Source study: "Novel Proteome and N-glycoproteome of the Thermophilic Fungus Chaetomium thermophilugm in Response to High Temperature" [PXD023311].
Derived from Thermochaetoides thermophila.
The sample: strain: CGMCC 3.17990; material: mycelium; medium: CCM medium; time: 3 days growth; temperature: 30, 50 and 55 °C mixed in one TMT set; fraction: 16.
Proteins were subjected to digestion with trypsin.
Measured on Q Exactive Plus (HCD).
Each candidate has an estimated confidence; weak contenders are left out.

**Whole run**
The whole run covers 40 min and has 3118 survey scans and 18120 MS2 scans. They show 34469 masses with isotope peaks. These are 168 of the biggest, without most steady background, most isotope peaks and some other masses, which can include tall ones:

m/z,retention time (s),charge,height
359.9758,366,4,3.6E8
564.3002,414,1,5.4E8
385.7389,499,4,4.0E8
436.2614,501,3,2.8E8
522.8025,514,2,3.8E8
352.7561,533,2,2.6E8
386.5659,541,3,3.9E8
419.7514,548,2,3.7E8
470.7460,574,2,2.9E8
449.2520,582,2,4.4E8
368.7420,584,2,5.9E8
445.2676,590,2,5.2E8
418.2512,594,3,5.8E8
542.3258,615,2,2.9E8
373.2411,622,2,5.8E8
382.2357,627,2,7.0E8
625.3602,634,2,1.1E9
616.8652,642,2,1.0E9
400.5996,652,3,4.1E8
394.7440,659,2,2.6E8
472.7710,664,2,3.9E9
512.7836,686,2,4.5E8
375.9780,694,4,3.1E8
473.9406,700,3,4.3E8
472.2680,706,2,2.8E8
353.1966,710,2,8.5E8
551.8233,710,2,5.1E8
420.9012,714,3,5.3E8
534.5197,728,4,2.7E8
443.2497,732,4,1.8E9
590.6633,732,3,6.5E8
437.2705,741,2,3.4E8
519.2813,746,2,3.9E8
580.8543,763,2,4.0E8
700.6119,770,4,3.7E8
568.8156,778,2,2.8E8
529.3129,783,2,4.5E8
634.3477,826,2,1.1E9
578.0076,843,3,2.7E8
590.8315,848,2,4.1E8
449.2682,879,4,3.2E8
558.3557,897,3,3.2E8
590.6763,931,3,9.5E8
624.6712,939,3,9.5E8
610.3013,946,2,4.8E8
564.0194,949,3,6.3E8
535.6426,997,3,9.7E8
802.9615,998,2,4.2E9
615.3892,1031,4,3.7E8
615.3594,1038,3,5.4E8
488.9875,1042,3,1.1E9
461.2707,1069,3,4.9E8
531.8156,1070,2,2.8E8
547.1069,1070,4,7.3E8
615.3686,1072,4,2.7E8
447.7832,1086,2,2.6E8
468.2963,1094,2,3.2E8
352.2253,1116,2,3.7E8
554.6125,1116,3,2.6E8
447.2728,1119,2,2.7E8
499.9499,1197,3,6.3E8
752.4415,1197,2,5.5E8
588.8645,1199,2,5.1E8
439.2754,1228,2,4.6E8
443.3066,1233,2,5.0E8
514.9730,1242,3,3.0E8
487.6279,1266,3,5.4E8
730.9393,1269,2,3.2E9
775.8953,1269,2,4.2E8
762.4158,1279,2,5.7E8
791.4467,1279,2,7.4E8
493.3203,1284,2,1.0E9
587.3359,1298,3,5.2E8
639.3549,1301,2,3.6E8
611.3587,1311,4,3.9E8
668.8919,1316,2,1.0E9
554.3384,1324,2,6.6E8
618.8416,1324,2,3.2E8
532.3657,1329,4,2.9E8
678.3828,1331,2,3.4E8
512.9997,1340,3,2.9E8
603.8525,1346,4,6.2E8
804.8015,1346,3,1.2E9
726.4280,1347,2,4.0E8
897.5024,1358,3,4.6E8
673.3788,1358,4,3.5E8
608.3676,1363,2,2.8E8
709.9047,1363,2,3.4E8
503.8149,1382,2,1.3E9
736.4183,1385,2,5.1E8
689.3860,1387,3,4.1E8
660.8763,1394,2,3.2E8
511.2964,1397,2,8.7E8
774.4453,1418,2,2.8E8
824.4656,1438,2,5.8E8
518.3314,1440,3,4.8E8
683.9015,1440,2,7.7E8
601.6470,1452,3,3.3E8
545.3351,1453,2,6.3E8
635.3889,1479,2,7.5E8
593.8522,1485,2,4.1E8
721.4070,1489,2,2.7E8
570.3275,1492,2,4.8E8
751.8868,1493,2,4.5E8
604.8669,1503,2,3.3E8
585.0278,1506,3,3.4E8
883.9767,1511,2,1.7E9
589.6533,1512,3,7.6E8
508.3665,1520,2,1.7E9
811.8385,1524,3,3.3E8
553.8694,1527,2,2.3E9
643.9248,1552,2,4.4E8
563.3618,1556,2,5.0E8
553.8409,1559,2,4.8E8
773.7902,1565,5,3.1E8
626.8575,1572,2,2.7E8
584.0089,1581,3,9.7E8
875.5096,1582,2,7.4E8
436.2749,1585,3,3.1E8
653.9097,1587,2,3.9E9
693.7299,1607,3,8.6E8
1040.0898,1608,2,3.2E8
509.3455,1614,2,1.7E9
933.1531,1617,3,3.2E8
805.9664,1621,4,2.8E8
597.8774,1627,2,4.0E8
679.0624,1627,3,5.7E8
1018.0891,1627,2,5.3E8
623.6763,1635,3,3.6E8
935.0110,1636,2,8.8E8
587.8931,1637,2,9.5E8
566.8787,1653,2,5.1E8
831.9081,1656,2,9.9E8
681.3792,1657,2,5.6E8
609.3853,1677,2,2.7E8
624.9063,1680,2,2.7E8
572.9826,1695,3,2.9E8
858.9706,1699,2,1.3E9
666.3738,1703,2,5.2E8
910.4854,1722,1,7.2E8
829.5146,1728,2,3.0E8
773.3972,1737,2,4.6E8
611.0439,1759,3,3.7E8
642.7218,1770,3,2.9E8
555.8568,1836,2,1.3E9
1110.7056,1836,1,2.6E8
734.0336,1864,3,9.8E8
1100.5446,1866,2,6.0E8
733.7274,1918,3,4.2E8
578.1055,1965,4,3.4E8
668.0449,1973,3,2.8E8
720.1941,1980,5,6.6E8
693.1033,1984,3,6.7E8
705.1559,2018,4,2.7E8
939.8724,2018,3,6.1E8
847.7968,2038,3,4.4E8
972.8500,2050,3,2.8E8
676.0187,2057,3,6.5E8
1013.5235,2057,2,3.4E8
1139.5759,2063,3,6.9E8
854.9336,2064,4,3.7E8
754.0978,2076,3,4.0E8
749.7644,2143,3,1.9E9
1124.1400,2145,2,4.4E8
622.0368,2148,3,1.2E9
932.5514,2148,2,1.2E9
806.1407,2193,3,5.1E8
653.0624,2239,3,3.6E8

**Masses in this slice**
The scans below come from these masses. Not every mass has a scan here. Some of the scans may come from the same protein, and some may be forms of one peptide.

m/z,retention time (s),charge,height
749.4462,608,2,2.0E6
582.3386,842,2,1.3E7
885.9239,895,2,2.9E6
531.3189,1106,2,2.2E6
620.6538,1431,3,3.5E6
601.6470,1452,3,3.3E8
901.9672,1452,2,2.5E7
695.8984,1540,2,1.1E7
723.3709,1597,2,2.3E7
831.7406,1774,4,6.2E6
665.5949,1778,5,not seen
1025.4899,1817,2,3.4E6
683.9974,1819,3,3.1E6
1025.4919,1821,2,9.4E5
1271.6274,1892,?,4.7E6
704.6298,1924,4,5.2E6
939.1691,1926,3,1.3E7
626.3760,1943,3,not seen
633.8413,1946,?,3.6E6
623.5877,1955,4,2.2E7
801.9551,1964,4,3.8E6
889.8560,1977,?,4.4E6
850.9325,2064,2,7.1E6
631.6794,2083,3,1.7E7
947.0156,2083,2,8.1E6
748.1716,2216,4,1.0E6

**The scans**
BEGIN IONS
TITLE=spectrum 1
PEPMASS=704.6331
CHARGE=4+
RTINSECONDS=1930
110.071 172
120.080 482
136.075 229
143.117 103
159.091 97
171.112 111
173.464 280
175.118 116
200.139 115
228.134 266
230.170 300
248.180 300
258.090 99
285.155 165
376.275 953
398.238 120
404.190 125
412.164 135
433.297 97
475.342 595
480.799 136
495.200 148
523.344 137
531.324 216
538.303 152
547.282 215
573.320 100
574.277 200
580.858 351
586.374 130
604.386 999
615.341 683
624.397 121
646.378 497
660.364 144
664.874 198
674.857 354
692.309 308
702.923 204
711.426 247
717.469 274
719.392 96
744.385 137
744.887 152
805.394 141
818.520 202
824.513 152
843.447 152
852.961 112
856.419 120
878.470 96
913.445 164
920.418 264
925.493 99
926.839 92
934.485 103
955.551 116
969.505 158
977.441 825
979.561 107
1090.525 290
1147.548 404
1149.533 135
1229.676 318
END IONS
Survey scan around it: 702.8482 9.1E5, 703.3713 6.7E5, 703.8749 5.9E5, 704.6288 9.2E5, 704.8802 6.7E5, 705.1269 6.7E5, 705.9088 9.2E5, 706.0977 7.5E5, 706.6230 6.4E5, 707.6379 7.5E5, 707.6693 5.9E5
Labelled peaks: 376.275 (y1 +K(tmt)), 475.342 (y2 +V), 604.386 (y3 +E), 717.469 (y4 +I), 818.520 (y5 +T), 538.303 (y7++ +PC(cam)), 1229.676 (y9 +PG), 615.341 (y9++), 664.874 (y10++ +V), 692.309 (b4), 805.394 (b5 +L), 920.418 (b6 +D), 977.441 (b7 +G), 1090.525 (b8 +I), 1147.548 (b9 +G), 586.374 (y3-H2O), 856.419 (b6-CH4SO), 913.445 (b7-CH4SO), 143.117 (int. GI-CO), 171.112 (int. GI), 200.139 (int. LN-CO), 228.134 (int. LN), 258.090 (int. PC(cam)), 285.155 (int. GLN), 398.238 (int. IGLN), 412.164 (int. PGPC(cam)), 230.170 (tag ion)
What it could be:
#1 (tmt)-GM(ox)EELDGIGLNIVPGPC(cam)TIEVK(tmt) | fairly high

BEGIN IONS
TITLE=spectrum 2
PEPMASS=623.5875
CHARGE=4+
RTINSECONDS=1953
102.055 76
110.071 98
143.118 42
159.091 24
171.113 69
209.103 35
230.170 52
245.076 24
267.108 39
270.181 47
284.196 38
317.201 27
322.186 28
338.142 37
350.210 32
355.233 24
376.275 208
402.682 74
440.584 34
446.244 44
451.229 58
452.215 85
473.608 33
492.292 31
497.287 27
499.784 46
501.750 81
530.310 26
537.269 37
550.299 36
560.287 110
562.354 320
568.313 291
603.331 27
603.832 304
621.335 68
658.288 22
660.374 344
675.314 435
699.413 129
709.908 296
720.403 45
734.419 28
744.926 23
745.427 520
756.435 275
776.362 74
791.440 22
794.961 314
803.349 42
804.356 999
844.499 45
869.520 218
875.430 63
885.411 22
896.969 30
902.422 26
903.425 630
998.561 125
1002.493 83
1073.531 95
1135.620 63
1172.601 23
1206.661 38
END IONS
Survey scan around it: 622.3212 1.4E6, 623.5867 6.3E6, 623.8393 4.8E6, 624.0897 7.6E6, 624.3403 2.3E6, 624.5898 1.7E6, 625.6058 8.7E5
Labelled peaks: 376.275 (y1 +K(tmt)), 562.354 (y2 +W), 699.413 (y3 +H), 350.210 (y3++), 756.435 (y4 +G), 869.520 (y5 +L), 998.561 (y6 +E), 499.784 (y6++), 1135.620 (y7 +H), 568.313 (y7++), 1206.661 (y8 +A), 603.832 (y8++), 660.374 (y9++ +L), 440.584 (y9+++), 709.908 (y10++ +V), 473.608 (y10+++), 745.427 (y11++ +A), 497.287 (y11+++), 794.961 (y12++ +V), 530.310 (y12+++), 844.499 (y13++ +V), 317.201 (b1 +(tmt)-S), 446.244 (b2 +E), 560.287 (b3 +N), 675.314 (b4 +D), 804.356 (b5 +E), 903.425 (b6 +V), 1002.493 (b7 +V), 1073.531 (b8 +A), 1172.601 (b9 +V), 896.969 (b15++), 658.288 (b4-NH3), 885.411 (b6-H2O), 776.362 (a5), 875.430 (a6), 143.118 (int. VA-CO), 171.113 (int. VA), 209.103 (int. AH), 245.076 (int. DE), 267.108 (int. HE), 270.181 (int. VVA), 284.196 (int. AVL), 322.186 (int. LAH), 355.233 (int. AVLA), 451.229 (int. LAHE), 102.055 (immonium E), 110.071 (immonium H), 159.091 (immonium W), 230.170 (tag ion)
What it could be:
#1 (tmt)-SENDEVVAVLAHELGHWK(tmt) | high

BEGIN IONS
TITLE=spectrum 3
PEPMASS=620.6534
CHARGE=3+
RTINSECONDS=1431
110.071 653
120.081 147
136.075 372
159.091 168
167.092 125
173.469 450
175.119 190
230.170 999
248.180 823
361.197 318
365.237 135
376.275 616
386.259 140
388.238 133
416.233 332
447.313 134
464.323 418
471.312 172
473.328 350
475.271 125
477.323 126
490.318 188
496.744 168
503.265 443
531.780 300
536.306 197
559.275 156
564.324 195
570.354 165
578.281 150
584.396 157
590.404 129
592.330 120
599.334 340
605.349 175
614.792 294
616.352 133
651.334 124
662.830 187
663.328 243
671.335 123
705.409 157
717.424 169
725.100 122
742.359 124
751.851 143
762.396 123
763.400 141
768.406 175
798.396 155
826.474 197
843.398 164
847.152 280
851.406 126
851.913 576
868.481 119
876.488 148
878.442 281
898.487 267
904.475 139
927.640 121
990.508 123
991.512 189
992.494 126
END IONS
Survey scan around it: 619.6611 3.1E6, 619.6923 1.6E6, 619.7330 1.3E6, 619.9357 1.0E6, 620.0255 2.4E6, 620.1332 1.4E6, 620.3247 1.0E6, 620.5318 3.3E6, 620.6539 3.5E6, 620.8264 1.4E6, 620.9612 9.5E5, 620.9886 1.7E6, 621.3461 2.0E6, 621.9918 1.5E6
Labelled peaks: 376.275 (y1 +K(tmt)), 536.306 (y2 +C(cam)), 651.334 (y3 +D), 798.396 (y4 +F), 992.494 (y5 +H(cam)), 496.744 (y5++), 578.281 (y6++ +Y), 742.359 (y9++ +TNL), 592.330 (b3 +(tmt)-FTN), 705.409 (b4 +L), 868.481 (b5 +Y), 531.780 (b6++ +H(cam)), 662.830 (b8++ +FD), 564.324 (a3), 110.071 (immonium H), 120.081 (immonium F), 136.075 (immonium Y), 230.170 (tag ion), 663.328 (b8++ isotope)
What it could be:
#1 (tmt)-FTNLYH(cam)FDC(cam)K(tmt) | fairly high

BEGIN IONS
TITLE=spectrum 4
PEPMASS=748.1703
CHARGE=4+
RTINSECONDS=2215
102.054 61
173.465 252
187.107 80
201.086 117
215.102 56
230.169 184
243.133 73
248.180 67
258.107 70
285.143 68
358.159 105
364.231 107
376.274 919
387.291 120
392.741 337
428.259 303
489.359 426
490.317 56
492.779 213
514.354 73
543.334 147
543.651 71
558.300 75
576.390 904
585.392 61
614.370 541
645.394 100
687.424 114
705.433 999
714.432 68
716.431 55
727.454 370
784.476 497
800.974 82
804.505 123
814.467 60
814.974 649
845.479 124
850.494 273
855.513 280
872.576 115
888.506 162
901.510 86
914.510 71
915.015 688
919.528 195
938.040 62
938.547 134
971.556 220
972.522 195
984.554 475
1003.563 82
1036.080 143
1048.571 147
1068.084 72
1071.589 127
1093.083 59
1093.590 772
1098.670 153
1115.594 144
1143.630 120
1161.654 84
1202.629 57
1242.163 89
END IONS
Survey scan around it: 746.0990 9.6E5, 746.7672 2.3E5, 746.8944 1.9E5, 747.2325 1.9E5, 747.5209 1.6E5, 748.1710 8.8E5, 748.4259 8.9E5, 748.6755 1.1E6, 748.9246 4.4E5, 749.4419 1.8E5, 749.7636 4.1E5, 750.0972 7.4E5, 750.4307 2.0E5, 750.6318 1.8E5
Labelled peaks: 376.274 (y1 +K(tmt)), 489.359 (y2 +L), 576.390 (y3 +S), 705.433 (y4 +E), 804.505 (y5 +V), 919.528 (y6 +D), 1048.571 (y7 +E), 1161.654 (y8 +L), 888.506 (y11++ +K(tmt)AE(cam)), 938.040 (y12++ +V), 1003.563 (y13++ +M), 1068.084 (y14++ +E), 543.334 (b3 +(tmt)-ELA), 614.370 (b4 +A), 727.454 (b5 +L), 784.476 (b6 +G), 855.513 (b7 +A), 984.554 (b8 +E), 1115.594 (b9 +M), 915.015 (b13++), 971.556 (b14++ +L), 1036.080 (b15++ +E), 1093.590 (b16++ +D), 687.424 (y4-H2O), 901.510 (y6-H2O), 1242.163 (b19-H2O++), 187.107 (int. DV-CO), 201.086 (int. AE), 215.102 (int. DV), 243.133 (int. LE), 258.107 (int. AE(cam)), 358.159 (int. LED), 714.432 (int. VK(tmt)AE(cam)), 102.054 (immonium E), 230.169 (tag ion), 938.547 (y12++ isotope)
What it could be:
#1 (tmt)-ELAALGAEMVK(tmt)AE(cam)LEDVESLK(tmt) | low

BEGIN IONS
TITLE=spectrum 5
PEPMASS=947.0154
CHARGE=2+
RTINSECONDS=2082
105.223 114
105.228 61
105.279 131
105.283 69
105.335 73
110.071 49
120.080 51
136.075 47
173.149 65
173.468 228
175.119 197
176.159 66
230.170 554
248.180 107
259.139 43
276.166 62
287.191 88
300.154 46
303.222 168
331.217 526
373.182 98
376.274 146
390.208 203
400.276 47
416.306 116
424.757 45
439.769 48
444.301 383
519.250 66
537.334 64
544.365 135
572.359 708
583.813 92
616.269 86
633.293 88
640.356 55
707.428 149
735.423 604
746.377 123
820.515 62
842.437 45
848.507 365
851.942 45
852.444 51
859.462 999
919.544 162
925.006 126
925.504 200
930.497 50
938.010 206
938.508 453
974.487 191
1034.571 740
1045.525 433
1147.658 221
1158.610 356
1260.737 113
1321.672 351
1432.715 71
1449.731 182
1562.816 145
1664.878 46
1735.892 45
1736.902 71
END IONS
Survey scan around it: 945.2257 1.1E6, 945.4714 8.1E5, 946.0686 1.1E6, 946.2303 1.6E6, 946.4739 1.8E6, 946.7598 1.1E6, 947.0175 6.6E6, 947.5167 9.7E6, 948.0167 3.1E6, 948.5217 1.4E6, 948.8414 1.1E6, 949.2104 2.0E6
Labelled peaks: 175.119 (y1 +R), 276.166 (y2 +T), 390.208 (y3 +N), 519.250 (y4 +E), 633.293 (y5 +N), 746.377 (y6 +L), 859.462 (y7 +L), 974.487 (y8 +D), 1045.525 (y9 +A), 1158.610 (y10 +I), 1321.672 (y11 +Y), 1449.731 (y12 +Q), 1562.816 (y13 +L), 331.217 (b1 +(tmt)-T), 444.301 (b2 +L), 572.359 (b3 +Q), 735.423 (b4 +Y), 848.507 (b5 +I), 919.544 (b6 +A), 1034.571 (b7 +D), 1147.658 (b8 +L), 1260.737 (b9 +L), 259.139 (y2-NH3), 373.182 (y3-NH3), 616.269 (y5-NH3), 842.437 (y7-NH3), 1432.715 (y12-NH3), 303.222 (a1), 416.306 (a2), 544.365 (a3), 707.428 (a4), 820.515 (a5), 938.010 (parent-H2O++), 938.508 (parent-NH3++), 300.154 (int. IAD), 136.075 (immonium Y), 230.170 (tag ion)
What it could be:
#1 (tmt)-TLQYIADLLNENTR | high

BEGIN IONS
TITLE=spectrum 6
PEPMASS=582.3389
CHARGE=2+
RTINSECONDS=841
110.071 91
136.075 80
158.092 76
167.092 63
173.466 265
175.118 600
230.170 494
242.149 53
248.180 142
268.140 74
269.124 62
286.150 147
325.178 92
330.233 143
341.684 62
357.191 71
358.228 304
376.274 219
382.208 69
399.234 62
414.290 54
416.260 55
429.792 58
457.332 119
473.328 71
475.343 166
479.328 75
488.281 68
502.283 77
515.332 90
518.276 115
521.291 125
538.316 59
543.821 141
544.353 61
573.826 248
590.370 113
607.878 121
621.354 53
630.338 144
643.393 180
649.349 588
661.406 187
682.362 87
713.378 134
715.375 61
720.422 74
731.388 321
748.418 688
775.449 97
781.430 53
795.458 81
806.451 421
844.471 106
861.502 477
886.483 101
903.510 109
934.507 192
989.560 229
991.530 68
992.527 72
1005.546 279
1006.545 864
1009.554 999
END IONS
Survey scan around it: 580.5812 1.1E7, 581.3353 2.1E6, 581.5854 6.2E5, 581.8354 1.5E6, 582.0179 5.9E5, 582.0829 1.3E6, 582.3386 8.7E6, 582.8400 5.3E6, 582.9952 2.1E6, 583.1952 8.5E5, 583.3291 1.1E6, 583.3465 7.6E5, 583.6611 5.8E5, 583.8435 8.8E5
Labelled peaks: 175.118 (y1 +R), 416.260 (y3 +LQ), 515.332 (y4 +V), 643.393 (y5 +Q), 806.451 (y6 +Y), 358.228 (b1 +(tmt)-Q), 521.291 (b2 +Y), 649.349 (b3 +Q), 748.418 (b4 +V), 861.502 (b5 +L), 989.560 (b6 +Q), 158.092 (y1-NH3), 286.150 (y2-NH3), 399.234 (y3-NH3), 731.388 (b4-NH3), 844.471 (b5-NH3), 330.233 (a1), 621.354 (a3), 720.422 (a4), 573.826 (parent-NH3++), 242.149 (int. LQ), 136.075 (immonium Y), 230.170 (tag ion)
What it could be:
#1 (tmt)-QYQVLQR | high

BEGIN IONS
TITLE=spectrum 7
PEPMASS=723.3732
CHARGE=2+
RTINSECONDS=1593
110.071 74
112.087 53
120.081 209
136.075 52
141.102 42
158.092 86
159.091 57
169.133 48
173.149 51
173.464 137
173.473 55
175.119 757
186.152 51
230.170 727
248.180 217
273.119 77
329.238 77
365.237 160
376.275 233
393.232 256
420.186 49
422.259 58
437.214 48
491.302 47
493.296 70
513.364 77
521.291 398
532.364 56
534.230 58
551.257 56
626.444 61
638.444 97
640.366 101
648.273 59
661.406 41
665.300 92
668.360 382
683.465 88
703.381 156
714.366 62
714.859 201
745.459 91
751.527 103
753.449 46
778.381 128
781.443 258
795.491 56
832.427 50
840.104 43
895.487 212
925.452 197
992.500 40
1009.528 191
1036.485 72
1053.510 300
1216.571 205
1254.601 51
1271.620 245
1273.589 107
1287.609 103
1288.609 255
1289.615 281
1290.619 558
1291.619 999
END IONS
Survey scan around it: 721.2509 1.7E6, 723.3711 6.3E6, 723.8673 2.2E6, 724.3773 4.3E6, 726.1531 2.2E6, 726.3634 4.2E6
Labelled peaks: 175.119 (y1 +R), 437.214 (y3 +FD), 551.257 (y4 +N), 665.300 (y5 +N), 778.381 (y6 +L), 925.452 (y7 +F), 1053.510 (y8 +Q), 393.232 (b1 +(tmt)-Y), 521.291 (b2 +Q), 668.360 (b3 +F), 781.443 (b4 +L), 895.487 (b5 +N), 1009.528 (b6 +N), 1271.620 (b8 +FD), 158.092 (y1-NH3), 273.119 (y2-NH3), 420.186 (y3-NH3), 534.230 (y4-NH3), 648.273 (y5-NH3), 1036.485 (y8-NH3), 992.500 (b6-NH3), 1254.601 (b8-NH3), 365.237 (a1), 493.296 (a2), 640.366 (a3), 753.449 (a4), 714.366 (parent-H2O++), 714.859 (parent-NH3++), 112.087 (immonium R-NH3), 120.081 (immonium F), 136.075 (immonium Y), 230.170 (tag ion)
What it could be:
#1 (tmt)-YQFLNNFDR | high

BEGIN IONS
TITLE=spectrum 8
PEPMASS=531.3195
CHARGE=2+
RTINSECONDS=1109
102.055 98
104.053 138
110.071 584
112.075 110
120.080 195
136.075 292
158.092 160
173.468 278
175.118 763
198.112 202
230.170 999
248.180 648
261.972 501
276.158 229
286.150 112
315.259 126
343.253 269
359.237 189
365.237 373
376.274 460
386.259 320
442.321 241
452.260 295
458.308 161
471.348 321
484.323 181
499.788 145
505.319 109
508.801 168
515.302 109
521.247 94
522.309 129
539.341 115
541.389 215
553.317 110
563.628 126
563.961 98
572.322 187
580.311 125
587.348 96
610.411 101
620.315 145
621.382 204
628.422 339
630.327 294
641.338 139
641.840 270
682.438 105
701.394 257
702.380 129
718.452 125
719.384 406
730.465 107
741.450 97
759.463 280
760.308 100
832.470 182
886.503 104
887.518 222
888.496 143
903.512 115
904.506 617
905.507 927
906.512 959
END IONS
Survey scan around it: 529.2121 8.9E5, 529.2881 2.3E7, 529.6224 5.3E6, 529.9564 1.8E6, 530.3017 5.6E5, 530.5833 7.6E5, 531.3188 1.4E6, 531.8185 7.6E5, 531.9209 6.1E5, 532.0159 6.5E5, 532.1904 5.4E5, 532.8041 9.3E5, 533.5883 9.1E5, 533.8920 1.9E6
Labelled peaks: 175.118 (y1 +R), 521.247 (y4 +SMQ), 620.315 (y5 +V), 719.384 (y6 +V), 343.253 (b1 +(tmt)-L), 442.321 (b2 +V), 541.389 (b3 +V), 628.422 (b4 +S), 759.463 (b5 +M), 887.518 (b6 +Q), 158.092 (y1-NH3), 286.150 (y2-NH3), 610.411 (b4-H2O), 741.450 (b5-H2O), 315.259 (a1), 522.309 (parent-H2O++), 104.053 (immonium M), 230.170 (tag ion)
What it could be:
#1 (tmt)-LVVSMQR | high

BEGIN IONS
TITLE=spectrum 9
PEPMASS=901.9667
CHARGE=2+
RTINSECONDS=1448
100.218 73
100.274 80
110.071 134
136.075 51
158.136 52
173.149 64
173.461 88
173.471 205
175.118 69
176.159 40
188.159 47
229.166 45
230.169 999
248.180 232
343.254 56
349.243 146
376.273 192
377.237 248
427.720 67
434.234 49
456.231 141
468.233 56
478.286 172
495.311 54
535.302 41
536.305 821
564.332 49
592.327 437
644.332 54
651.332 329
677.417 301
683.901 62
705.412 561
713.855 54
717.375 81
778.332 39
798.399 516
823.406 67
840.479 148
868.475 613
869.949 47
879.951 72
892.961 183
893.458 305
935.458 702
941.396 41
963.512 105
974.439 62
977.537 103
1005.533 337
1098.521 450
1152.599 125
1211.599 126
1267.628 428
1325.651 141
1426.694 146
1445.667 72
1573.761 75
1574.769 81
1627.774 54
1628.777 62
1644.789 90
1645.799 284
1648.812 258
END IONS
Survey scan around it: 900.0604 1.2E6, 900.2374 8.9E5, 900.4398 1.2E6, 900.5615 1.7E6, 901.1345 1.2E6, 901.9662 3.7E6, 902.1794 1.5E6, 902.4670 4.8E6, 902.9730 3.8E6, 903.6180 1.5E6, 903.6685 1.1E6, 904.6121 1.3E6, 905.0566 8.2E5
Against scan 3, the neutral mass is about 57.02 Da lighter. The peaks in common include scan 3's b3, b4, b5, y1, y2, y3 and y4. Shifted by that mass, divided by the ion's charge: scan 3's y5 to 935.458, y5++ to 468.233, y9++ to 713.855.
Labelled peaks: 376.273 (y1 +K(tmt)), 536.305 (y2 +C(cam)), 651.332 (y3 +D), 798.399 (y4 +F), 935.458 (y5 +H), 468.233 (y5++), 1098.521 (y6 +Y), 1211.599 (y7 +L), 1325.651 (y8 +N), 1426.694 (y9 +T), 713.855 (y9++), 377.237 (b1 +(tmt)-F), 478.286 (b2 +T), 592.327 (b3 +N), 705.412 (b4 +L), 868.475 (b5 +Y), 1005.533 (b6 +H), 1152.599 (b7 +F), 1267.628 (b8 +D), 349.243 (a1), 564.332 (a3), 677.417 (a4), 840.479 (a5), 977.537 (a6), 892.961 (parent-H2O++), 893.458 (parent-NH3++), 110.071 (immonium H), 136.075 (immonium Y), 230.169 (tag ion)
What it could be:
#1 (tmt)-FTNLYHFDC(cam)K(tmt) | high

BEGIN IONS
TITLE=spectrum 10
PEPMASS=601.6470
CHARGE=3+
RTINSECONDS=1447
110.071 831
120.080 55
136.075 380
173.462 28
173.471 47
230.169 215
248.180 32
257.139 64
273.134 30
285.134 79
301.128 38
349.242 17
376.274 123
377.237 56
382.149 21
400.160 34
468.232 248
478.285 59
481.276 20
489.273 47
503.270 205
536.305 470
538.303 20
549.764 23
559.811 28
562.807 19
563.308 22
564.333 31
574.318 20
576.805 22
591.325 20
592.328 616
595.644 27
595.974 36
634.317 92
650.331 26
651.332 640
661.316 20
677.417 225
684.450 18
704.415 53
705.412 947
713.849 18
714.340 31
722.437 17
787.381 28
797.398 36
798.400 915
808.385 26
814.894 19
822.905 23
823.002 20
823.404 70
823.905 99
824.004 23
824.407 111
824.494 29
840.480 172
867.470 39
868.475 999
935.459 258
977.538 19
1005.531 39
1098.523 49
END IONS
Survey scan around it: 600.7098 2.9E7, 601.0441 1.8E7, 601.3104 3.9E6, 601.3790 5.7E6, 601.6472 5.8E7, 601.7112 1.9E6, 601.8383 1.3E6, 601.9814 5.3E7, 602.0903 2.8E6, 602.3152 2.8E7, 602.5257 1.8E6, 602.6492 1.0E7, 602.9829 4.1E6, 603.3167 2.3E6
The same neutral mass as scan 9, at another charge and at about the same time. Recurring here: that scan's y1, y2, y3, y4, y5, y5++, y6 and y9++.
Labelled peaks: 376.274 (y1 +K(tmt)), 536.305 (y2 +C(cam)), 651.332 (y3 +D), 798.400 (y4 +F), 935.459 (y5 +H), 468.232 (y5++), 1098.523 (y6 +Y), 549.764 (y6++), 713.849 (y9++ +TNL), 377.237 (b1 +(tmt)-F), 478.285 (b2 +T), 592.328 (b3 +N), 705.412 (b4 +L), 868.475 (b5 +Y), 1005.531 (b6 +H), 503.270 (b6++), 576.805 (b7++ +F), 634.317 (b8++ +D), 574.318 (b3-H2O), 349.242 (a1), 564.333 (a3), 677.417 (a4), 840.480 (a5), 977.538 (a6), 595.644 (parent-H2O+++), 595.974 (parent-NH3+++), 257.139 (int. HF-CO), 273.134 (int. YH-CO), 285.134 (int. HF), 301.128 (int. YH), 400.160 (int. HFD), 110.071 (immonium H), 120.080 (immonium F), 136.075 (immonium Y), 230.169 (tag ion)
What it could be:
#1 (tmt)-FTNLYHFDC(cam)K(tmt) | high

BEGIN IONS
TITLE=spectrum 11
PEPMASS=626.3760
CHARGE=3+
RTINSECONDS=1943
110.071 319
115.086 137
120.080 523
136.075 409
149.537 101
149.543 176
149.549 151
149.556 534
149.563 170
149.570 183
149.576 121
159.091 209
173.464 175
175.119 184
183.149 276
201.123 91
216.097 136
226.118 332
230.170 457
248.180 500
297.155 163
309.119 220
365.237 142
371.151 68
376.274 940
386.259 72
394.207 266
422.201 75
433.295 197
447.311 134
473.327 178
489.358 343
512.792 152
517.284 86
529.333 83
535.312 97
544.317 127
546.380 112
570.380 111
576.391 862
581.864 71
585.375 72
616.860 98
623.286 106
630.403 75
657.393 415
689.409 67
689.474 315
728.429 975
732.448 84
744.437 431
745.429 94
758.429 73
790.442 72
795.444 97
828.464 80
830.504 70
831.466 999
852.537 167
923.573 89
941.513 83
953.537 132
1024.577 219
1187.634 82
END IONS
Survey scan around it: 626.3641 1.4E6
Labelled peaks: 376.274 (y1 +K(tmt)), 489.358 (y2 +L), 576.391 (y3 +S), 689.474 (y4 +I), 852.537 (y5 +Y), 923.573 (y6 +A), 529.333 (b2 +(tmt)-WL), 657.393 (b3 +Q), 728.429 (b4 +A), 953.537 (b6 +PQ), 1024.577 (b7 +A), 1187.634 (b8 +Y), 297.155 (int. QAP), 136.075 (immonium Y), 159.091 (immonium W), 230.170 (tag ion)
What it could be:
#1 (tmt)-WLQAPQAYISLK(tmt) as its M+1 isotope | high

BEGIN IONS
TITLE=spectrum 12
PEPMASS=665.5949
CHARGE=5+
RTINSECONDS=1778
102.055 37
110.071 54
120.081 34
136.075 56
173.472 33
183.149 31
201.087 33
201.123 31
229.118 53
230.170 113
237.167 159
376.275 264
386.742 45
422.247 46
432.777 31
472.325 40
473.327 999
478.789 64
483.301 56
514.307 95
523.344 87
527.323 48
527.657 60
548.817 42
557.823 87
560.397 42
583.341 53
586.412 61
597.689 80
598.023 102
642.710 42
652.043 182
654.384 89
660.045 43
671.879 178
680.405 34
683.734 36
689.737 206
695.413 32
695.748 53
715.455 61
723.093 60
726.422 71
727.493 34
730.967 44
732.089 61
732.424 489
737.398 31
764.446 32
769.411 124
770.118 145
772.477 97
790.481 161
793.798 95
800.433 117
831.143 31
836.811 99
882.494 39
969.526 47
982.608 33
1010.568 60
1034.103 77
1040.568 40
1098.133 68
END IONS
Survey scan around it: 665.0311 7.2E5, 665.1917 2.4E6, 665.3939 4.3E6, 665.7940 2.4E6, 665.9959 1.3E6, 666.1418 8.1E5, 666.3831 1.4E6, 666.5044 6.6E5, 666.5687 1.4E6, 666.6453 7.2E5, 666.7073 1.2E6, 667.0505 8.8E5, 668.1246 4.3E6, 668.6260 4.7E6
Labelled peaks: 376.275 (y1 +K(tmt)), 473.327 (y2 +P), 237.167 (y2++), 586.412 (y3 +I), 715.455 (y4 +E), 727.493 (b5), 432.777 (b6++ +H), 483.301 (b7++ +T), 583.341 (b9++ +AE), 790.481 (b11++ +GK(tmt)), 527.323 (b11+++), 597.689 (b13+++ +PN), 652.043 (b14+++ +Y), 1034.103 (b15++ +L), 689.737 (b15+++), 1098.133 (b16++ +Q), 732.424 (b16+++), 770.118 (b17+++ +I), 793.798 (b18+++ +A), 836.811 (b19+++ +E), 201.087 (int. AE), 201.123 (int. EV-CO), 229.118 (int. EV), 102.055 (immonium E), 110.071 (immonium H), 136.075 (immonium Y), 230.170 (tag ion), 527.657 (b11+++ isotope), 598.023 (b13+++ isotope)
What it could be:
#1 (tmt)-LLIGTHTAEGK(tmt)PNYLQIAEVEIPK(tmt) as its M+2 isotope | high

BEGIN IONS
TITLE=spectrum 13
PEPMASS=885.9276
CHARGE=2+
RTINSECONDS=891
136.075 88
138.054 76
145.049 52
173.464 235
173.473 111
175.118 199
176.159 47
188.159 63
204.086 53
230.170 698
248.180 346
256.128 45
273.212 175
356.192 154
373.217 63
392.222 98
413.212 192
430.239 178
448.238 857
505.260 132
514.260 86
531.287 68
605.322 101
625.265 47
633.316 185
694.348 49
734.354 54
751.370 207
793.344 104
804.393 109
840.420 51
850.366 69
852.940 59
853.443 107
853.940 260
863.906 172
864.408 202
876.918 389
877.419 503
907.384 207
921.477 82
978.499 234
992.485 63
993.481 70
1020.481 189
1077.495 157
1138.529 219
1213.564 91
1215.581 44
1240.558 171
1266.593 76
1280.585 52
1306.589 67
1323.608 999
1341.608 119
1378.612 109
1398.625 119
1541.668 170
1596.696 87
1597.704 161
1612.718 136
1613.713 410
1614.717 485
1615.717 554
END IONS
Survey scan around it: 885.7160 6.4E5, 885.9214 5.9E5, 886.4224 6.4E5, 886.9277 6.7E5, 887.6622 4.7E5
Labelled peaks: 175.118 (y1 +R), 373.217 (y3 +PT), 430.239 (y4 +G), 531.287 (y5 +T), 694.348 (y6 +Y), 751.370 (y7 +G), 921.477 (y9 +GI), 978.499 (y10 +G), 1138.529 (y11 +C(cam)), 1266.593 (y12 +Q), 1323.608 (y13 +G), 448.238 (b1 +(tmt)-W(diox)), 505.260 (b2 +G), 633.316 (b3 +Q), 793.344 (b4 +C(cam)), 850.366 (b5 +G), 907.384 (b6 +G), 1020.481 (b7 +I), 1077.495 (b8 +G), 1240.558 (b9 +Y), 1341.608 (b10 +T), 1398.625 (b11 +G), 356.192 (y3-NH3), 413.212 (y4-NH3), 514.260 (y5-NH3), 1306.589 (y13-NH3), 605.322 (a3), 992.485 (a7), 876.918 (parent-H2O++), 256.128 (int. TGP), 136.075 (immonium Y), 230.170 (tag ion), 877.419 (parent-H2O++ isotope), 993.481 (a7 isotope)
What it could be:
#1 (tmt)-W(diox)GQC(cam)GGIGYTGPTR | fairly high

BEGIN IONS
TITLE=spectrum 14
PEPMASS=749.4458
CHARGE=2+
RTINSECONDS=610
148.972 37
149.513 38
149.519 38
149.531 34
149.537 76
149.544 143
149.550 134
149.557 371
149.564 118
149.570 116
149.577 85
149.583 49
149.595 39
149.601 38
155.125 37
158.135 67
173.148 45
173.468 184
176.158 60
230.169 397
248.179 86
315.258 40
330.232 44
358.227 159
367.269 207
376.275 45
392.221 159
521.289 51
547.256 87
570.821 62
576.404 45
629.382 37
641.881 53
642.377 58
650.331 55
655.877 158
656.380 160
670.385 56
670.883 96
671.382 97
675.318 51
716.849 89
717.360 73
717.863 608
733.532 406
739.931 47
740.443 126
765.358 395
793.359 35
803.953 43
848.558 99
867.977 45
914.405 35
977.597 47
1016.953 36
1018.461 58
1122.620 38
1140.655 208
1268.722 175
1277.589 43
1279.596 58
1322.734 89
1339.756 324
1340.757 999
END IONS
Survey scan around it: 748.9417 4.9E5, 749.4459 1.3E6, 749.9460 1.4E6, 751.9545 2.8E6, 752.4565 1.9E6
Labelled peaks: none made
What it could be: not identified

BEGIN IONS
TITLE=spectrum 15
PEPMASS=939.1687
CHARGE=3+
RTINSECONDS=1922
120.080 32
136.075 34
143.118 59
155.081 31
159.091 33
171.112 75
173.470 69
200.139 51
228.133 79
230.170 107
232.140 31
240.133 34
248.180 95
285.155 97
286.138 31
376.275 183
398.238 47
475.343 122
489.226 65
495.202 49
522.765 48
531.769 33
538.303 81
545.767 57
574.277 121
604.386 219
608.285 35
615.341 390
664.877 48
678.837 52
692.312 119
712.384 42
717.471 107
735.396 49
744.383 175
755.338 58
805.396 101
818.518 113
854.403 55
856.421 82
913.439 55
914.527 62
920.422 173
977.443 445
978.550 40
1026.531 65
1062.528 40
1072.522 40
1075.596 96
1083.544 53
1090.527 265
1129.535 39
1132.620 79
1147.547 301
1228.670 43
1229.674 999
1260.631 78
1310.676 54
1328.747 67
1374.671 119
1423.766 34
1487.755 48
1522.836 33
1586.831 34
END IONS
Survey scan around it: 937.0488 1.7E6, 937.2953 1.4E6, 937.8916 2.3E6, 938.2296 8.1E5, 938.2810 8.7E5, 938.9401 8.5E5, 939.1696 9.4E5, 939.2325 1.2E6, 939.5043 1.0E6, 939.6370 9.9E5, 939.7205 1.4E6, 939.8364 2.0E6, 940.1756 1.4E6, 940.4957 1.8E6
The same neutral mass as scan 1, at another charge and at about the same time. Shared peaks include scan 1's y2, y3, y4, y5, y7++, y9, y9++ and y10++.
Labelled peaks: 376.275 (y1 +K(tmt)), 475.343 (y2 +V), 604.386 (y3 +E), 717.471 (y4 +I), 818.518 (y5 +T), 978.550 (y6 +C(cam)), 1075.596 (y7 +P), 538.303 (y7++), 1132.620 (y8 +G), 1229.674 (y9 +P), 615.341 (y9++), 1328.747 (y10 +V), 664.877 (y10++), 692.312 (b4), 805.396 (b5 +L), 920.422 (b6 +D), 977.443 (b7 +G), 1090.527 (b8 +I), 1147.547 (b9 +G), 1260.631 (b10 +L), 1374.671 (b11 +N), 1487.755 (b12 +I), 1586.831 (b13 +V), 856.421 (b6-CH4SO), 913.439 (b7-CH4SO), 1026.531 (b8-CH4SO), 1072.522 (b8-H2O), 1083.544 (b9-CH4SO), 1129.535 (b9-H2O), 1310.676 (b11-CH4SO), 1423.766 (b12-CH4SO), 1522.836 (b13-CH4SO), 1062.528 (a8), 143.118 (int. GI-CO), 155.081 (int. PG), 171.112 (int. GI), 200.139 (int. LN-CO), 228.133 (int. LN), 285.155 (int. GLN), 286.138 (int. LDG), 398.238 (int. IGLN), 230.170 (tag ion)
What it could be:
#1 (tmt)-GM(ox)EELDGIGLNIVPGPC(cam)TIEVK(tmt) | high

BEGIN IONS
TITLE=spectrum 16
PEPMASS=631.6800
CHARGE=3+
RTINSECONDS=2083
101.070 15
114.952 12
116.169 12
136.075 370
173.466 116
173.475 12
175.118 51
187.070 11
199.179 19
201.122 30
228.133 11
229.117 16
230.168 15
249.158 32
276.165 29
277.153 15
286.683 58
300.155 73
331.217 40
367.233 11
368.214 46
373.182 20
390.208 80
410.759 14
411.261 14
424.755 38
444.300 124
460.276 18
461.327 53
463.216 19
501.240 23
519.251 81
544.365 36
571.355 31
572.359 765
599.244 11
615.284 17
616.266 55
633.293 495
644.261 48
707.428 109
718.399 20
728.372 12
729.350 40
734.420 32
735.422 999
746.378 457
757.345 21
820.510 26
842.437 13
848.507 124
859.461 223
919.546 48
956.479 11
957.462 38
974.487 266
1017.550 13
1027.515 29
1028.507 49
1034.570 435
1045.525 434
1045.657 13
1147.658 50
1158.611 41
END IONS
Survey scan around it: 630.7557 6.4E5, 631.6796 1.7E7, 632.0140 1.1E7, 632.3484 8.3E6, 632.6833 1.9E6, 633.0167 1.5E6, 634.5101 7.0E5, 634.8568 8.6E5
Same neutral mass as scan 5, in a different charge state and at about the same time. Recurring here: that scan's y3, y4, y5, y6, y7, y8, y9 and y10.
Labelled peaks: 175.118 (y1 +R), 276.165 (y2 +T), 390.208 (y3 +N), 519.251 (y4 +E), 633.293 (y5 +N), 746.378 (y6 +L), 859.461 (y7 +L), 974.487 (y8 +D), 1045.525 (y9 +A), 1158.611 (y10 +I), 331.217 (b1 +(tmt)-T), 444.300 (b2 +L), 572.359 (b3 +Q), 735.422 (b4 +Y), 848.507 (b5 +I), 919.546 (b6 +A), 1034.570 (b7 +D), 1147.658 (b8 +L), 373.182 (y3-NH3), 501.240 (y4-H2O), 615.284 (y5-H2O), 616.266 (y5-NH3), 728.372 (y6-H2O), 729.350 (y6-NH3), 842.437 (y7-NH3), 956.479 (y8-H2O), 957.462 (y8-NH3), 1027.515 (y9-H2O), 1028.507 (y9-NH3), 718.399 (b4-NH3), 1017.550 (b7-NH3), 544.365 (a3), 707.428 (a4), 820.510 (a5), 187.070 (int. AD), 201.122 (int. DL-CO), 228.133 (int. LN), 229.117 (int. DL), 249.158 (int. YI-CO), 277.153 (int. YI), 300.155 (int. IAD), 463.216 (int. YIAD), 101.070 (immonium Q), 136.075 (immonium Y), 230.168 (tag ion)
What it could be:
#1 (tmt)-TLQYIADLLNENTR | high

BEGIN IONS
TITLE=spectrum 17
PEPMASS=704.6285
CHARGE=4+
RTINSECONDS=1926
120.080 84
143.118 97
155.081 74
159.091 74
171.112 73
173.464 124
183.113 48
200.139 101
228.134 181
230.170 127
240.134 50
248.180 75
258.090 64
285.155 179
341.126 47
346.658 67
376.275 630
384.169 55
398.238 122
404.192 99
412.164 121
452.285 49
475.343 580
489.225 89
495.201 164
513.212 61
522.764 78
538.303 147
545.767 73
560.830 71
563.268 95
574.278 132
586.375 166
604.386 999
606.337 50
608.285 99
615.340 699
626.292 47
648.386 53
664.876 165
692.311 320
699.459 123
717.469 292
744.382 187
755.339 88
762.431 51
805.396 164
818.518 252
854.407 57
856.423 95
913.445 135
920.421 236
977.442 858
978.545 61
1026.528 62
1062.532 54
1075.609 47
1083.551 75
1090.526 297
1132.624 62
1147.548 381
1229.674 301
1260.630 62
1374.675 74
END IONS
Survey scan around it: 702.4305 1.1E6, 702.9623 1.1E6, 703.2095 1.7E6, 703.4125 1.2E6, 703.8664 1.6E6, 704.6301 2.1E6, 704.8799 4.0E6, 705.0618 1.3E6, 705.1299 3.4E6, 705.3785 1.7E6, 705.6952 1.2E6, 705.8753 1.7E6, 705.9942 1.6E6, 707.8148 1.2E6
Same neutral mass as scan 15, in a different charge state and at about the same time. The peaks in common include that scan's y5, y6, y7, y7++, y8, y9, y9++ and y10++.
Labelled peaks: 376.275 (y1 +K(tmt)), 475.343 (y2 +V), 604.386 (y3 +E), 717.469 (y4 +I), 818.518 (y5 +T), 978.545 (y6 +C(cam)), 1075.609 (y7 +P), 538.303 (y7++), 1132.624 (y8 +G), 1229.674 (y9 +P), 615.340 (y9++), 664.876 (y10++ +V), 563.268 (b3 +(tmt)-GM(ox)E), 692.311 (b4 +E), 805.396 (b5 +L), 920.421 (b6 +D), 977.442 (b7 +G), 1090.526 (b8 +I), 1147.548 (b9 +G), 1260.630 (b10 +L), 1374.675 (b11 +N), 586.375 (y3-H2O), 699.459 (y4-H2O), 606.337 (y9-H2O++), 856.423 (b6-CH4SO), 913.445 (b7-CH4SO), 1026.528 (b8-CH4SO), 1083.551 (b9-CH4SO), 1062.532 (a8), 143.118 (int. GI-CO), 155.081 (int. PG), 171.112 (int. GI), 200.139 (int. LN-CO), 228.134 (int. LN), 258.090 (int. PC(cam)), 285.155 (int. GLN), 398.238 (int. IGLN), 412.164 (int. PGPC(cam)), 513.212 (int. PGPC(cam)T), 626.292 (int. PGPC(cam)TI), 230.170 (tag ion)
What it could be:
#1 (tmt)-GM(ox)EELDGIGLNIVPGPC(cam)TIEVK(tmt) | high

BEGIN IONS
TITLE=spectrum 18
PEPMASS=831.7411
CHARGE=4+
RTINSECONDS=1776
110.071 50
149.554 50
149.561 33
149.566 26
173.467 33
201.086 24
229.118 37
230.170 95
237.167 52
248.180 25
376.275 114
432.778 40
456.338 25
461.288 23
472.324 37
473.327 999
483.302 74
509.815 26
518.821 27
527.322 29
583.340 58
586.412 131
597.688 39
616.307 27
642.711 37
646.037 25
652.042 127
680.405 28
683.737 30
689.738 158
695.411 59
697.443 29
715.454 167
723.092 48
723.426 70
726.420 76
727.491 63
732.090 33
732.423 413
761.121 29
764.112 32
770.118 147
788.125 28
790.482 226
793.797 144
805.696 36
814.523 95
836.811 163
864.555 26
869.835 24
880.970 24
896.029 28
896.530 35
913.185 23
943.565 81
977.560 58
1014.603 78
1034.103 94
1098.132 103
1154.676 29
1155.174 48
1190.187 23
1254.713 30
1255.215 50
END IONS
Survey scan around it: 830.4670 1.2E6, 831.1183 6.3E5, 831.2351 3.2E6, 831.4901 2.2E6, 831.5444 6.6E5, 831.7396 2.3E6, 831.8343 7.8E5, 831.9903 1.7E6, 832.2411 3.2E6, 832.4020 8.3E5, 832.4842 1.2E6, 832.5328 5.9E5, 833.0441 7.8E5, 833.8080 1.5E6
Labelled peaks: 376.275 (y1 +K(tmt)), 473.327 (y2 +P), 237.167 (y2++), 586.412 (y3 +I), 715.454 (y4 +E), 814.523 (y5 +V), 943.565 (y6 +E), 1014.603 (y7 +A), 456.338 (b2 +(tmt)-LL), 727.491 (b5 +IGT), 864.555 (b6 +H), 432.778 (b6++), 483.302 (b7++ +T), 518.821 (b8++ +A), 583.340 (b9++ +E), 790.482 (b11++ +GK(tmt)), 527.322 (b11+++), 896.029 (b13++ +PN), 597.688 (b13+++), 977.560 (b14++ +Y), 652.042 (b14+++), 1034.103 (b15++ +L), 689.738 (b15+++), 1098.132 (b16++ +Q), 732.423 (b16+++), 1154.676 (b17++ +I), 770.118 (b17+++), 1190.187 (b18++ +A), 793.797 (b18+++), 1254.713 (b19++ +E), 836.811 (b19+++), 869.835 (b20+++ +V), 697.443 (y4-H2O), 509.815 (b8-H2O++), 201.086 (int. AE), 229.118 (int. EV), 616.307 (int. PNYLQ), 110.071 (immonium H), 230.170 (tag ion), 896.530 (b13++ isotope), 1155.174 (b17++ isotope), 1255.215 (b19++ isotope)
What it could be:
#1 (tmt)-LLIGTHTAEGK(tmt)PNYLQIAEVEIPK(tmt) as its M+2 isotope | high

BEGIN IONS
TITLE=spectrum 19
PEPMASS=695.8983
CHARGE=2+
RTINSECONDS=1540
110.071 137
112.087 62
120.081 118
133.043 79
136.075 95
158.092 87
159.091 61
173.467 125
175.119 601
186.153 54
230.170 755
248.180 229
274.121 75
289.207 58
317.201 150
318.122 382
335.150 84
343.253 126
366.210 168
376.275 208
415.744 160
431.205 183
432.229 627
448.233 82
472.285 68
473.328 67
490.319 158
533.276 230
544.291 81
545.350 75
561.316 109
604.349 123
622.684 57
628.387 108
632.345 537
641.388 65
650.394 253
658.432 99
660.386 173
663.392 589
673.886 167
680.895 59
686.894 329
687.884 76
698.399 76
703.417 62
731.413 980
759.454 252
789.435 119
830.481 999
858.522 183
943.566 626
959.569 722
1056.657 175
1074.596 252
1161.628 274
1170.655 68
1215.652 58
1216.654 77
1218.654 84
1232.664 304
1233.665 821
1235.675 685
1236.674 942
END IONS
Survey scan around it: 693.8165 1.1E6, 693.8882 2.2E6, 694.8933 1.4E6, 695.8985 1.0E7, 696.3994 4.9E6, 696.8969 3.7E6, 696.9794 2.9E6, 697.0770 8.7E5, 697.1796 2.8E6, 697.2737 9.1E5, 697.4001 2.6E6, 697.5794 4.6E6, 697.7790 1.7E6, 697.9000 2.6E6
Labelled peaks: 175.119 (y1 +R), 335.150 (y2 +C(cam)), 448.233 (y3 +L), 561.316 (y4 +L), 660.386 (y5 +V), 759.454 (y6 +V), 858.522 (y7 +V), 959.569 (y8 +T), 1074.596 (y9 +D), 317.201 (b1 +(tmt)-S), 432.229 (b2 +D), 533.276 (b3 +T), 632.345 (b4 +V), 731.413 (b5 +V), 830.481 (b6 +V), 943.566 (b7 +L), 1056.657 (b8 +L), 158.092 (y1-NH3), 318.122 (y2-NH3), 431.205 (y3-NH3), 544.291 (y4-NH3), 289.207 (a1), 604.349 (a4), 703.417 (a5), 686.894 (parent-H2O++), 274.121 (int. LC(cam)), 112.087 (immonium R-NH3), 133.043 (immonium C(cam)), 230.170 (tag ion)
What it could be:
#1 (tmt)-SDTVVVLLC(cam)R | high

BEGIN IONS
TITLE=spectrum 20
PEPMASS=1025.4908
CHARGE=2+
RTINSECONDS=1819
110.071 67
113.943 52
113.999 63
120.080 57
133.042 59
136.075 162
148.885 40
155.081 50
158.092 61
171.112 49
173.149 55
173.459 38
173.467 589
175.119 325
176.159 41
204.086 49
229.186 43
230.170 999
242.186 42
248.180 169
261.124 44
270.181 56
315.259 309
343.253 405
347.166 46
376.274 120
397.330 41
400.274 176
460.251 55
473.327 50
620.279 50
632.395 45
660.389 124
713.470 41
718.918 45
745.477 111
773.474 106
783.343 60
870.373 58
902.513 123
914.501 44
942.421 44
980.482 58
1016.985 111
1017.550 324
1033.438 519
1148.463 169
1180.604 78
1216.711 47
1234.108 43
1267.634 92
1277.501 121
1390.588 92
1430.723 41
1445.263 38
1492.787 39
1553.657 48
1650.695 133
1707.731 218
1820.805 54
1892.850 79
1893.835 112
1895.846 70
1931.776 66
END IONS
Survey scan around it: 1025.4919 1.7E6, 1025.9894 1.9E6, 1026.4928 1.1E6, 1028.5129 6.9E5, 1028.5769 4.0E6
Labelled peaks: 175.119 (y1 +R), 347.166 (y3 +GD), 460.251 (y4 +L), 620.279 (y5 +C(cam)), 783.343 (y6 +Y), 870.373 (y7 +S), 1033.438 (y8 +Y), 1148.463 (y9 +D), 1277.501 (y10 +E), 1390.588 (y11 +L), 1553.657 (y12 +Y), 1650.695 (y13 +P), 1707.731 (y14 +G), 343.253 (b1 +(tmt)-I), 400.274 (b2 +G), 660.389 (b4 +PY), 773.474 (b5 +L), 902.513 (b6 +E), 1017.550 (b7 +D), 1180.604 (b8 +Y), 1267.634 (b9 +S), 158.092 (y1-NH3), 315.259 (a1), 632.395 (a4), 745.477 (a5), 1016.985 (parent-NH3++), 155.081 (int. GP), 171.112 (int. LG), 261.124 (int. PY), 133.042 (immonium C(cam)), 136.075 (immonium Y), 230.170 (tag ion)
What it could be:
#1 (tmt)-IGPYLEDYSYC(cam)LGDR | high

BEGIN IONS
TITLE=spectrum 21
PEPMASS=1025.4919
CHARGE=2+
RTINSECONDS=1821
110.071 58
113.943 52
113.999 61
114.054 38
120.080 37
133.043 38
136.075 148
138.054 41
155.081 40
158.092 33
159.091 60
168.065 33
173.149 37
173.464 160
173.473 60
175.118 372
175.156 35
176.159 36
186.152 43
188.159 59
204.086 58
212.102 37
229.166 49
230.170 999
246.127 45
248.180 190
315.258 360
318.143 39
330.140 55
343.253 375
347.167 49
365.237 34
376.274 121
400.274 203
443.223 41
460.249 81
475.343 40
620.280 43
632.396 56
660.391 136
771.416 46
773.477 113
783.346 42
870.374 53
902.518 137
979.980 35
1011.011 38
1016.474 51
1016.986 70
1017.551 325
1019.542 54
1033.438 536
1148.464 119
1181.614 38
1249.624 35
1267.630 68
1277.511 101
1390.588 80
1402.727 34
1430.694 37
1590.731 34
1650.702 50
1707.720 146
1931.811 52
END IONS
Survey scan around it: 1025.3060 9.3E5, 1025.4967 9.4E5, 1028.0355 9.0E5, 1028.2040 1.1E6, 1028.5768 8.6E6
Same precursor as scan 20 and at about the same time. Shared peaks include that scan's y6, y7, y8, y9, y10, y11, y13 and y14.
Labelled peaks: 175.118 (y1 +R), 347.167 (y3 +GD), 460.249 (y4 +L), 620.280 (y5 +C(cam)), 783.346 (y6 +Y), 870.374 (y7 +S), 1033.438 (y8 +Y), 1148.464 (y9 +D), 1277.511 (y10 +E), 1390.588 (y11 +L), 1650.702 (y13 +PY), 1707.720 (y14 +G), 343.253 (b1 +(tmt)-I), 400.274 (b2 +G), 660.391 (b4 +PY), 773.477 (b5 +L), 902.518 (b6 +E), 1017.551 (b7 +D), 1267.630 (b9 +YS), 1430.694 (b10 +Y), 1590.731 (b11 +C(cam)), 158.092 (y1-NH3), 330.140 (y3-NH3), 443.223 (y4-NH3), 1249.624 (b9-H2O), 315.258 (a1), 632.396 (a4), 1016.474 (parent-H2O++), 1016.986 (parent-NH3++), 155.081 (int. GP), 318.143 (int. GPY), 133.043 (immonium C(cam)), 136.075 (immonium Y), 230.170 (tag ion)
What it could be:
#1 (tmt)-IGPYLEDYSYC(cam)LGDR | high

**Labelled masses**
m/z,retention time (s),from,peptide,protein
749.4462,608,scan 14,unknown,-
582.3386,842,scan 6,(tmt)-QYQVLQR,Ste24 endopeptidase (G0SG88)
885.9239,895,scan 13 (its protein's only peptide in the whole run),(tmt)-W(diox)GQC(cam)GGIGYTGPTR,Alpha-L-arabinofuranosidase (G0S6F6) (rests on one peptide)
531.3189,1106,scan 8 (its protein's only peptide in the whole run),(tmt)-LVVSMQR,"1,3-beta-glucan synthase (G0S2K9) (rests on one peptide)"
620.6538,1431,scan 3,(tmt)-FTNLYH(cam)FDC(cam)K(tmt),NmrA-like domain-containing protein (G0SFV9)
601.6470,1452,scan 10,(tmt)-FTNLYHFDC(cam)K(tmt),NmrA-like domain-containing protein (G0SFV9)
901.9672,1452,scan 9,(tmt)-FTNLYHFDC(cam)K(tmt),NmrA-like domain-containing protein (G0SFV9)
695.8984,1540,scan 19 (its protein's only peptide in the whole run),(tmt)-SDTVVVLLC(cam)R,Eliminates the production of nonsense-containing-like protein (G0SE91) (rests on one peptide)
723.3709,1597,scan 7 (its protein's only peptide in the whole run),(tmt)-YQFLNNFDR,"1,4-alpha-glucan-branching enzyme (G0RYC8) (rests on one peptide)"
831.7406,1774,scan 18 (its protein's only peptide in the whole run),(tmt)-LLIGTHTAEGK(tmt)PNYLQIAEVEIPK(tmt) as its M+2 isotope,Histone-binding protein RBBP4-like N-terminal domain-containing protein (G0S7Q9) (rests on one peptide)
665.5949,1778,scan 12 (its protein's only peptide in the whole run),(tmt)-LLIGTHTAEGK(tmt)PNYLQIAEVEIPK(tmt) as its M+2 isotope,Histone-binding protein RBBP4-like N-terminal domain-containing protein (G0S7Q9) (rests on one peptide)
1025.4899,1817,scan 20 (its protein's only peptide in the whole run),(tmt)-IGPYLEDYSYC(cam)LGDR,Endoplasmic oxidoreductin-1 (G0SCV7) (rests on one peptide)
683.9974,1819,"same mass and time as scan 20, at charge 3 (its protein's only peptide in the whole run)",(tmt)-IGPYLEDYSYC(cam)LGDR,Endoplasmic oxidoreductin-1 (G0SCV7) (rests on one peptide)
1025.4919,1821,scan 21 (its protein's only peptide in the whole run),(tmt)-IGPYLEDYSYC(cam)LGDR,Endoplasmic oxidoreductin-1 (G0SCV7) (rests on one peptide)
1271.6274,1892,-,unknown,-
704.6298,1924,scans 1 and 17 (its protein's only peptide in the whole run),(tmt)-GM(ox)EELDGIGLNIVPGPC(cam)TIEVK(tmt),Allergen Asp f 4 (G0SC22) (rests on one peptide)
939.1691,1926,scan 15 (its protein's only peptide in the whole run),(tmt)-GM(ox)EELDGIGLNIVPGPC(cam)TIEVK(tmt),Allergen Asp f 4 (G0SC22) (rests on one peptide)
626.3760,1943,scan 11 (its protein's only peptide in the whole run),(tmt)-WLQAPQAYISLK(tmt) as its M+1 isotope,"1,4-alpha-glucan-branching enzyme (G0RYC8) (rests on one peptide)"
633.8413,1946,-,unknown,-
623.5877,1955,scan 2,(tmt)-SENDEVVAVLAHELGHWK(tmt),Ste24 endopeptidase (G0SG88)
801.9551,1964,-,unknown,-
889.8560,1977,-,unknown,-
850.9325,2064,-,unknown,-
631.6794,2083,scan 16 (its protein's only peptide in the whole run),(tmt)-TLQYIADLLNENTR,Putative cell differentiation protein (G0SA71) (rests on one peptide)
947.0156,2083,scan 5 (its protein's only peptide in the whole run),(tmt)-TLQYIADLLNENTR,Putative cell differentiation protein (G0SA71) (rests on one peptide)
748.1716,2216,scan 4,(tmt)-ELAALGAEMVK(tmt)AE(cam)LEDVESLK(tmt) (only a guess),"NmrA-like domain-containing protein (G0SFV9), if the peptide is right"

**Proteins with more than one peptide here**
- Scans 2 and 6: 2 peptides of Ste24 endopeptidase (CTHT_0065460, G0SG88, Chaetomium thermophilum). These scans cover residues 41-47 and 287-304 of its 682 residues.
- Scans 7 and 11: 2 peptides of 1,4-alpha-glucan-branching enzyme (CTHT_0006230, G0RYC8, Chaetomium thermophilum). These scans cover residues 587-595 and 606-617 of its 716 residues.